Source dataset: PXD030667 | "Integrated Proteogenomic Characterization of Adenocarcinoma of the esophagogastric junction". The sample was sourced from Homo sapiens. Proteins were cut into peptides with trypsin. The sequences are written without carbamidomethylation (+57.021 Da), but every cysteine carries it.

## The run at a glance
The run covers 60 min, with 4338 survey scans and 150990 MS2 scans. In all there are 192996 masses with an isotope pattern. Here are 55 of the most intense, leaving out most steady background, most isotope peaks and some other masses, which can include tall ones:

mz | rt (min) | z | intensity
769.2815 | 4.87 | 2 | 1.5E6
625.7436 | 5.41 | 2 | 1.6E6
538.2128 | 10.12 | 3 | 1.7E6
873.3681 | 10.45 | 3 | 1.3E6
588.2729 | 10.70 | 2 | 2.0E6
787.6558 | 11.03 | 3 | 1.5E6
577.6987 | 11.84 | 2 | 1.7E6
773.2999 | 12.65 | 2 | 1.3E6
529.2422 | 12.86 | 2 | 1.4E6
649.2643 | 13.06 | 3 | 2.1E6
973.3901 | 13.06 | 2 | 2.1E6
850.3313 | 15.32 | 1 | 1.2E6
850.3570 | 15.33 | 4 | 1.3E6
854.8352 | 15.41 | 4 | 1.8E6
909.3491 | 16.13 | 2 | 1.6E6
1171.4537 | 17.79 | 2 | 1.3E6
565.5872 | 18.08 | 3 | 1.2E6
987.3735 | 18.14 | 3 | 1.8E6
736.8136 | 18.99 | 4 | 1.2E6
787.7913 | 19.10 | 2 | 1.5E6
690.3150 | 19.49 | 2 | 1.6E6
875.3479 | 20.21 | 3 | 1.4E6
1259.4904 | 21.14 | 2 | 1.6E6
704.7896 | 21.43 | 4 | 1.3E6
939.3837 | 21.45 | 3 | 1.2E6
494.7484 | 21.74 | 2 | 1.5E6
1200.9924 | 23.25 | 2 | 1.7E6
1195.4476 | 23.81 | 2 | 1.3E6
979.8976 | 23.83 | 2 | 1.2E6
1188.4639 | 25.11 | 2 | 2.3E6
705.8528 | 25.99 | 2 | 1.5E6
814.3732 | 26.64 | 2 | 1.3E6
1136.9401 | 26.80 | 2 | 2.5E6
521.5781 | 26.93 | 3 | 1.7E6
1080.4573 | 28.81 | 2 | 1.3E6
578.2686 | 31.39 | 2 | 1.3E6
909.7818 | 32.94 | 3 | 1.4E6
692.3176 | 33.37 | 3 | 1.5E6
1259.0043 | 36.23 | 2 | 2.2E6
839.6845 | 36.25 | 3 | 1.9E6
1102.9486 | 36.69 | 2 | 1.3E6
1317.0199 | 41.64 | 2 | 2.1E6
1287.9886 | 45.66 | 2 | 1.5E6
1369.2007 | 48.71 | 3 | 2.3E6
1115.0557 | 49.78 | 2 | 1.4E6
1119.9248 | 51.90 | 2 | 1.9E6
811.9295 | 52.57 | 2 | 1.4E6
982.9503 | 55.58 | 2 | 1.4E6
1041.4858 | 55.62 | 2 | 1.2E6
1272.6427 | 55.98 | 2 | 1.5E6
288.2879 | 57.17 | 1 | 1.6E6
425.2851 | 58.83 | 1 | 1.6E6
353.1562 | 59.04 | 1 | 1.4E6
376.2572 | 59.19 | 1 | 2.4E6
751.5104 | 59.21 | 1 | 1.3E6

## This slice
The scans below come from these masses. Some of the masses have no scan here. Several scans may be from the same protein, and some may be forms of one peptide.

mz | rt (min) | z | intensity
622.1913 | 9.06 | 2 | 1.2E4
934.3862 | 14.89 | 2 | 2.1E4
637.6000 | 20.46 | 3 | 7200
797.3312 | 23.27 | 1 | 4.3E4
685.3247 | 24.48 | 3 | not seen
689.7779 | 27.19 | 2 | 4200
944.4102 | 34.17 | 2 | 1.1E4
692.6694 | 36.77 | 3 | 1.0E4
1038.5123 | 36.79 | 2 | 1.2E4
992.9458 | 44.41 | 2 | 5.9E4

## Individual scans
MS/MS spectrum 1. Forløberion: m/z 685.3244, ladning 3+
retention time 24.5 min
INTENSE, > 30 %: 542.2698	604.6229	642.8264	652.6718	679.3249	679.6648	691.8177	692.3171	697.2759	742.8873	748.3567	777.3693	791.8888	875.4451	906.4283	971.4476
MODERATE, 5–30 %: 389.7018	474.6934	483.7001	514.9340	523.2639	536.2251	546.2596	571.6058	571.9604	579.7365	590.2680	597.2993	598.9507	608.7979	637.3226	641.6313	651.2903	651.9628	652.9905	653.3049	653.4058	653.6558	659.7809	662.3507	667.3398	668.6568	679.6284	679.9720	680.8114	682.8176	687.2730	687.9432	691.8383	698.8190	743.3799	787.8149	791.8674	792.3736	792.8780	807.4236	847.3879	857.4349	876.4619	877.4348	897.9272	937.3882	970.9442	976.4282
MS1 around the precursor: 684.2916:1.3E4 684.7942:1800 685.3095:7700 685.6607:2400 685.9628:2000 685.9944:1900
Proposed peptide: LETQSLPSRS(+79.97)PPGTPNHR
Probability: 65%
Could also be: LETQSLPS(+79.97)RSPPGTPNHR 20%
The fragments leave the site open.
Assignments for the leading candidate: 389.7018 y7++; 523.2639 y4; 590.2680 b10++; 604.6229 y16+++; 642.8264 y12-H3PO4++; 652.6718 prec-H3PO4+++; 679.3249 prec-H2O+++; 679.6648 prec-NH3+++; 682.8176 y12-H2O++; 691.8177 y12++; 692.3171 y12++ iso1; 742.8873 y14-H3PO4++; 748.3567 y13++; 791.8674 y14++; 792.3736 y14++ iso1; 792.8780 y14++ iso2; 847.3879 y15-NH3++; 857.4349 y8-H2O; 875.4451 y8; 897.9272 y16-NH3++; 906.4283 y16++; 970.9442 y17++

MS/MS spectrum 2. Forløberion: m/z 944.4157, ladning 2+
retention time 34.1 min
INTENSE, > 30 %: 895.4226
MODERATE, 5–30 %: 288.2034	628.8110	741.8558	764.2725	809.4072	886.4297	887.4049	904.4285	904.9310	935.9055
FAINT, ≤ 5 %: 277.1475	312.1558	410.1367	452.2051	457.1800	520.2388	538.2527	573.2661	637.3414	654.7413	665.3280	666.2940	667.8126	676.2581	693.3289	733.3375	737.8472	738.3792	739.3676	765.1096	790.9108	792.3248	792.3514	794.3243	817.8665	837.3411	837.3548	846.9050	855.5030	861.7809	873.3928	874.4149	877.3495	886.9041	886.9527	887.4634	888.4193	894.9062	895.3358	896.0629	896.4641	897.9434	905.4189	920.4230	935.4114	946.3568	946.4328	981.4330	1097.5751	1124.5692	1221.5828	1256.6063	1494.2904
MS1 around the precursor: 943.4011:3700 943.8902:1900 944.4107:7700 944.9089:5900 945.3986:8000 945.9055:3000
Proposed peptide: RHSTS(+79.97)DLSDATFSDIR
Probability: 50%
Could also be: RHS(+79.97)TSDLSDATFSDIR 25%; RHST(+79.97)SDLSDATFSDIR 15%
The fragments leave the site open.
Assignments for the leading candidate: 288.2034 y2; 637.3414 y5; 666.2940 b6-H3PO4; 738.3792 y6; 764.2725 b6; 809.4072 y7; 877.3495 b7; 895.4226 prec-H3PO4++; 935.4114 prec-H2O++; 935.9055 prec-NH3++; 981.4330 b9-H3PO4; 1124.5692 y10; 1221.5828 y11-H2O

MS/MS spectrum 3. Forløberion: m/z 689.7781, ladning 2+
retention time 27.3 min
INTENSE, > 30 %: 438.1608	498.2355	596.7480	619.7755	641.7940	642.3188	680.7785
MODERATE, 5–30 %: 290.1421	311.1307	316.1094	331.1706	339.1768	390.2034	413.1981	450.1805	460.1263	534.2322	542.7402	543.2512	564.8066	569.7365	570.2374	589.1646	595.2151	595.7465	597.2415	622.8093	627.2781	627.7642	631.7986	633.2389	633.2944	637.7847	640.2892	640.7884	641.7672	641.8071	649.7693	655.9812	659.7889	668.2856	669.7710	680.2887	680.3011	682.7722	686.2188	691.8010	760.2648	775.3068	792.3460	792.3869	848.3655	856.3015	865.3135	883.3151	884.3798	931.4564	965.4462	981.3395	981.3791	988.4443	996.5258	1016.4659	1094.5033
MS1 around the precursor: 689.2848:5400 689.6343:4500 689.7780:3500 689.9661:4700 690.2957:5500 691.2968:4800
Proposed peptide: no reliable match

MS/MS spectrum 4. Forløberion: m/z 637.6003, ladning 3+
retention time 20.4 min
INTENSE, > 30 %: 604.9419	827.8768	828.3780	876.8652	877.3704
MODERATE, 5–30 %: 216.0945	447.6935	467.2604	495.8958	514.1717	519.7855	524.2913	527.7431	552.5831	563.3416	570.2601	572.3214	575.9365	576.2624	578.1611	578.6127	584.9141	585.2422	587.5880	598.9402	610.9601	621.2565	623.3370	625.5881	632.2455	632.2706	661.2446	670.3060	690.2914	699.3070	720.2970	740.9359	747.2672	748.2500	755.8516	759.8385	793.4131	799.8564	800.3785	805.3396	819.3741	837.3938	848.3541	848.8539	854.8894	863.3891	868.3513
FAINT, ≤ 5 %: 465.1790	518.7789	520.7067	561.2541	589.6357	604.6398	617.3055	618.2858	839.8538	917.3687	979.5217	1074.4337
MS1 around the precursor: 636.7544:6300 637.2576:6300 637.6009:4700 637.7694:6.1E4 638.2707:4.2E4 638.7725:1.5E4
Proposed peptide: SAGSLRPSQS(+79.97)LDCCHR
Probability: 70%
Could also be: SAGSLRPS(+79.97)QSLDCCHR 30%
The fragments leave the site open.
Assignments for the leading candidate: 216.0945 b3; 514.1717 y7++; 572.3214 b6; 584.9141 y14+++; 604.9419 prec-H3PO4+++; 621.2565 y10-H3PO4++; 632.2455 y4; 661.2446 y10-H2O++; 699.3070 y11-H3PO4++; 720.2970 b13++; 747.2672 y5; 755.8516 y12-H3PO4++; 827.8768 y14-H3PO4++; 828.3780 y14-H3PO4++ iso1; 839.8538 y13-NH3++; 848.3541 y13++; 848.8539 y13++ iso1; 863.3891 y15-H3PO4++; 868.3513 y14-NH3++; 876.8652 y14++

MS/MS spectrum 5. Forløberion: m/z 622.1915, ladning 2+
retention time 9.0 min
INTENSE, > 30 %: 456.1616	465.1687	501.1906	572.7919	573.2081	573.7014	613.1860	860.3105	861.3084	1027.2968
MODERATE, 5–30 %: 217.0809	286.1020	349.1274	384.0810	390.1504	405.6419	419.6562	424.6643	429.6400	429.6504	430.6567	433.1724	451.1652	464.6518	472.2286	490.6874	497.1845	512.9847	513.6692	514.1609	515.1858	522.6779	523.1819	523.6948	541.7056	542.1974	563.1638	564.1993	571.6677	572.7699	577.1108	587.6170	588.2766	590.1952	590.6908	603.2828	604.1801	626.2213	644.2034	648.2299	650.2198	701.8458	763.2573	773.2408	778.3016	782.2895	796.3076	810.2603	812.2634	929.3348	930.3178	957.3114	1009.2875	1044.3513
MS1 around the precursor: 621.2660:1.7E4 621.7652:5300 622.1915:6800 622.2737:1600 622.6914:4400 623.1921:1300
Proposed peptide: TDS(+79.97)PDM(+15.99)HEDT
Probability: 99%
Could also be: none
Assignments: 217.0809 b2; 286.1020 b3-H3PO4; 384.0810 b3; 430.6567 y7++; 456.1616 b8-H3PO4++; 465.1687 y8-H3PO4++; 501.1906 y4; 513.6692 b9-H3PO4++; 514.1609 y8++; 522.6779 y9-H3PO4++; 571.6677 y9++; 573.2081 prec-H3PO4++; 590.1952 prec-CH4SO++; 613.1860 prec-H2O++; 626.2213 int PDM(+15.99)HE; 648.2299 y5; 763.2573 y6; 782.2895 b7-H3PO4; 796.3076 y7-CH4SO; 860.3105 y7; 861.3084 y7 iso1; 929.3348 y8-H3PO4; 1009.2875 b8; 1027.2968 y8; 1044.3513 y9-H3PO4

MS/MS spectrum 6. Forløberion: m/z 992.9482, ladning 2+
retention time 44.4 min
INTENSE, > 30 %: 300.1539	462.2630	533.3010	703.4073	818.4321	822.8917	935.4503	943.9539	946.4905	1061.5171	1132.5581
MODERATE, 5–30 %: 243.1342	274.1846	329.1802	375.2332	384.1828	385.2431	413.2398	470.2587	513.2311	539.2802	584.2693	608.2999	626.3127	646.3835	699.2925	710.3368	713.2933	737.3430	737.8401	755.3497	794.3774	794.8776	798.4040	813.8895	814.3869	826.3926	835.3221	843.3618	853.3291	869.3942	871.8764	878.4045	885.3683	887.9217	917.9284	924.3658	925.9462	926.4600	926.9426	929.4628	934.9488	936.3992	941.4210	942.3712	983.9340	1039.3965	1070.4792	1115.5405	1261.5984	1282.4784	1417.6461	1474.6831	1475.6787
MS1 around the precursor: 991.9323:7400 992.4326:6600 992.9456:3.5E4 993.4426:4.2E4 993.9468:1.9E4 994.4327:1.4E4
Proposed peptide: LEGLGS(+79.97)SEADQDGLASTVR
Probability: 80%
Could also be: LEGLGSS(+79.97)EADQDGLASTVR 20%
The fragments leave the site open.
Assignments for the leading candidate: 243.1342 b2; 274.1846 y2; 300.1539 b3; 329.1802 int GLAS; 375.2332 y3; 385.2431 a4; 413.2398 b4; 462.2630 y4; 470.2587 b5; 533.3010 y5; 539.2802 b6-H3PO4; 626.3127 b7-H3PO4; 646.3835 y6; 703.4073 y7; 737.8401 y15-H3PO4++; 755.3497 b8-H3PO4; 794.3774 y16-H3PO4++; 794.8776 y16-H3PO4++ iso1; 818.4321 y8; 822.8917 y17-H3PO4++; 826.3926 b9-H3PO4; 835.3221 b8-H2O; 843.3618 y16++; 853.3291 b8; 871.8764 y17++; 924.3658 b9; 929.4628 y9-NH3; 936.3992 y18++; 941.4210 b10-H3PO4; 943.9539 prec-H3PO4++; 946.4905 y9; 983.9340 prec-H2O++; 1039.3965 b10; 1061.5171 y10; 1132.5581 y11; 1261.5984 y12; 1282.4784 b12; 1417.6461 y14-H3PO4

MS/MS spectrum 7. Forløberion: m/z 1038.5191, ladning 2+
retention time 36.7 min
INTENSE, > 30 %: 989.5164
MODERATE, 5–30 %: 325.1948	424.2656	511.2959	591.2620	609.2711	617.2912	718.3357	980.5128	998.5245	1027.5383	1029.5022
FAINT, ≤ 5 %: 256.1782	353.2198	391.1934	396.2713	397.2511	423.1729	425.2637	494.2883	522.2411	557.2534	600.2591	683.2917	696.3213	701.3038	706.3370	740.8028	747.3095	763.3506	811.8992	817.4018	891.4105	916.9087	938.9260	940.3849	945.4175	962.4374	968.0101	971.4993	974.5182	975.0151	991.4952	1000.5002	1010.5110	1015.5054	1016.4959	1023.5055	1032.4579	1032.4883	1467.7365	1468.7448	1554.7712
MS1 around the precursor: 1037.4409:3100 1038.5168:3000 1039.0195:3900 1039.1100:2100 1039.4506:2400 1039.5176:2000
Proposed peptide: RVS(+79.97)VSPGQASPLVTPEESR
Probability: 99%
Could also be: none
Assignments: 256.1782 b2; 325.1948 b3-H3PO4; 391.1934 y3; 423.1729 b3; 424.2656 b4-H3PO4; 511.2959 b5-H3PO4; 522.2411 b4; 591.2620 b5-H2O; 600.2591 y5-NH3; 609.2711 b5; 617.2912 y5; 701.3038 y6-NH3; 706.3370 b6; 718.3357 y6; 763.3506 b7; 817.4018 y7; 891.4105 b8; 945.4175 b9-NH3; 962.4374 b9; 989.5164 prec-H3PO4++; 1010.5110 y9-NH3; 1027.5383 y9; 1029.5022 prec-H2O++; 1032.4579 b10-NH3; 1467.7365 y14; 1468.7448 y14 iso1; 1554.7712 y15

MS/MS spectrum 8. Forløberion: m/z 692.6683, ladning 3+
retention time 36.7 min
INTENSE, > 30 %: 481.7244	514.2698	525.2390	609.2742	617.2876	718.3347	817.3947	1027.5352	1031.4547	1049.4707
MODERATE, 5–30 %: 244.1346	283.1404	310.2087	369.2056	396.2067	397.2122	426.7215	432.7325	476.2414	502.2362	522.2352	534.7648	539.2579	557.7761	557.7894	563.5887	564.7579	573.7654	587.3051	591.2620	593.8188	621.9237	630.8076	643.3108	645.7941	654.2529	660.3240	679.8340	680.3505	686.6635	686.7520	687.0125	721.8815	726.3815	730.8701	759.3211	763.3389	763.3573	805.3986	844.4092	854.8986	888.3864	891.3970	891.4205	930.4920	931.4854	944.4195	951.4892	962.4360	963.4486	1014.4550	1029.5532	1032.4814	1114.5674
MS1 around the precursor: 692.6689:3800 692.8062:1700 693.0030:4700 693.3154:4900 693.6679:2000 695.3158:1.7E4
The same neutral mass as scan 7, at another charge and at about the same time. Recurring here: scan 7's b5, b7, b8, b9, y5, y6, y7 and y9.
Proposed peptide: RVS(+79.97)VSPGQASPLVTPEESR
Probability: 70%
Could also be: RVSVS(+79.97)PGQASPLVTPEESR 30%
The fragments leave the site open.
Assignments for the leading candidate: 244.1346 y2-H2O; 283.1404 int PGQ; 310.2087 int PLV; 397.2122 b8-H3PO4++; 432.7325 b9-H3PO4++; 481.7244 b9++; 514.2698 y9++; 522.2352 b4; 525.2390 b10++; 557.7894 y10++; 564.7579 b11-H2O++; 573.7654 b11++; 591.2620 b5-H2O; 609.2742 b5; 617.2876 y5; 679.8340 b13++; 686.6635 prec-H2O+++; 687.0125 prec-NH3+++; 718.3347 y6; 763.3573 b7; 817.3947 y7; 891.3970 b8; 930.4920 y8; 944.4195 b9-H2O; 951.4892 b10-H3PO4; 962.4360 b9; 1027.5352 y9; 1031.4547 b10-H2O; 1049.4707 b10; 1114.5674 y10

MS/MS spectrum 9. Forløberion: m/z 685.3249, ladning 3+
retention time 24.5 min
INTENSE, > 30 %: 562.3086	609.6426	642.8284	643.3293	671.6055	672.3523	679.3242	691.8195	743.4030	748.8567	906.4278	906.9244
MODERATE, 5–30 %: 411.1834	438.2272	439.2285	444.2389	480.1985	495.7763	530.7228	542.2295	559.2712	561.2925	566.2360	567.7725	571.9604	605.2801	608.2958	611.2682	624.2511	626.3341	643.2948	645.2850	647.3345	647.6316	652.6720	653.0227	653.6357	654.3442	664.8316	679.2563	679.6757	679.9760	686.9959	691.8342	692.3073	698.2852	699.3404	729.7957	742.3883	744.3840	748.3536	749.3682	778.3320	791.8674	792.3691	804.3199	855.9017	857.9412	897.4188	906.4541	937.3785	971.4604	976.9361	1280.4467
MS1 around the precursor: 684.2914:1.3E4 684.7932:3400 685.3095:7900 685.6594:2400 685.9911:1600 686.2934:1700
Proposed peptide: LETQSLPSRS(+79.97)PPGTPNHR
Probability: 55%
Could also be: LETQSLPSRSPPGT(+79.97)PNHR 20%; LETQSLPS(+79.97)RSPPGTPNHR 15%
The fragments leave the site open.
Assignments for the leading candidate: 438.2272 y8++; 559.2712 b5; 642.8284 y12-H3PO4++; 643.2948 y11++; 643.3293 y12-H3PO4++ iso1; 647.6316 y17+++; 652.6720 prec-H3PO4+++; 654.3442 b6-H2O; 672.3523 b6; 679.3242 prec-H2O+++; 691.8195 y12++; 748.3536 y13++; 791.8674 y14++; 792.3691 y14++ iso1; 855.9017 y15++; 897.4188 y16-H2O++; 906.4278 y16++; 906.9244 y16++ iso1

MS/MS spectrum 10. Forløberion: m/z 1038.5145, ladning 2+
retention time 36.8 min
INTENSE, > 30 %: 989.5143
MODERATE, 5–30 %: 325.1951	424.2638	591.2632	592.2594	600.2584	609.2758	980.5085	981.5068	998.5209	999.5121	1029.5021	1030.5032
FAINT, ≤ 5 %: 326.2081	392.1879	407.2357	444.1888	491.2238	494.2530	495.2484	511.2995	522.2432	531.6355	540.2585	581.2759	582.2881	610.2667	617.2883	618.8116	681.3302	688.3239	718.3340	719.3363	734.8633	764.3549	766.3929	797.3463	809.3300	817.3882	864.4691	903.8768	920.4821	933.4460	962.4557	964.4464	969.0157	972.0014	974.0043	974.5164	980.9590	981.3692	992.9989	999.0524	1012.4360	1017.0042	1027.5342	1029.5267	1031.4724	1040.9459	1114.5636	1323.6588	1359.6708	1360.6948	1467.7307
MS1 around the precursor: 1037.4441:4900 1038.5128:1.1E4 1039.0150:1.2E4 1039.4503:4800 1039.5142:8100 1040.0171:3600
The same precursor as scan 7 and at about the same time. Shared peaks include that scan's b4, b5, b9, y5, y6, y9 and y14.
Proposed peptide: RVS(+79.97)VSPGQASPLVTPEESR
Probability: 90%
Could also be: none
Assignments: 325.1951 b3-H3PO4; 424.2638 b4-H3PO4; 511.2995 b5-H3PO4; 522.2432 b4; 581.2759 a5; 591.2632 b5-H2O; 592.2594 b5-NH3; 600.2584 y5-NH3; 609.2758 b5; 617.2883 y5; 688.3239 b6-H2O; 718.3340 y6; 864.4691 b9-H3PO4; 962.4557 b9; 989.5143 prec-H3PO4++; 1027.5342 y9; 1029.5021 prec-H2O++; 1031.4724 b10-H2O; 1114.5636 y10; 1467.7307 y14

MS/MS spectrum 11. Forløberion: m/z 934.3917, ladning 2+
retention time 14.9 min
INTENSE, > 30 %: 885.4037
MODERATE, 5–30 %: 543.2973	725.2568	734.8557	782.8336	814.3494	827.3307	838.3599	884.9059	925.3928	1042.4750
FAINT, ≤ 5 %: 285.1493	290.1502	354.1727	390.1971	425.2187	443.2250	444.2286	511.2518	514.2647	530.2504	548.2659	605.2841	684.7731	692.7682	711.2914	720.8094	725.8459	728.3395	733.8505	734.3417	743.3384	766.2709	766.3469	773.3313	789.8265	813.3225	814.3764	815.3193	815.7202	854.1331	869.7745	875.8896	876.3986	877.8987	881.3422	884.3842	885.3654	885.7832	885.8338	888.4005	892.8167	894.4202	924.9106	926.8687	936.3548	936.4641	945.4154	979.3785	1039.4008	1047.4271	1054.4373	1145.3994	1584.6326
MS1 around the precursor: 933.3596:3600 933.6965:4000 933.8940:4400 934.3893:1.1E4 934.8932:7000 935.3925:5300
Proposed peptide: SSEPVQADESQS(+79.97)PRDR
Probability: 85%
Could also be: none
Assignments: 290.1502 y2; 511.2518 int PVQAD; 543.2973 y4; 684.7731 y11++; 733.8505 y13-H3PO4++; 782.8336 y13++; 789.8265 b14++; 814.3494 b8; 838.3599 y6; 885.4037 prec-H3PO4++; 925.3928 y7; 1054.4373 y8

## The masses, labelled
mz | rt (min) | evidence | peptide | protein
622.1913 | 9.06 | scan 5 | TDS(+79.97)PDM(+15.99)HEDT | DDA1
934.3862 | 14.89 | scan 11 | SSEPVQADESQS(+79.97)PRDR | TJP3
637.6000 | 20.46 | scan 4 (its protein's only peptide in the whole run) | SAGSLRPSQS(+79.97)LDCCHR (site uncertain) | DENND1C (rests on one peptide)
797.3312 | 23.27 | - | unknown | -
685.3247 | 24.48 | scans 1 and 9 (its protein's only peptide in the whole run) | LETQSLPSRS(+79.97)PPGTPNHR (site uncertain) | PTPN4 (rests on one peptide)
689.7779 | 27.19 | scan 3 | unknown | -
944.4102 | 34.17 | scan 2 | RHSTS(+79.97)DLSDATFSDIR (site uncertain) | ARHGAP23
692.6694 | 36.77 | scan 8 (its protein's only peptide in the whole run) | RVS(+79.97)VSPGQASPLVTPEESR (site uncertain) | PUSL1 (rests on one peptide)
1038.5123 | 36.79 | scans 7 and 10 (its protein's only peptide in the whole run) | RVS(+79.97)VSPGQASPLVTPEESR | PUSL1 (rests on one peptide)
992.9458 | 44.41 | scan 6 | LEGLGS(+79.97)SEADQDGLASTVR (site uncertain) | CKAP4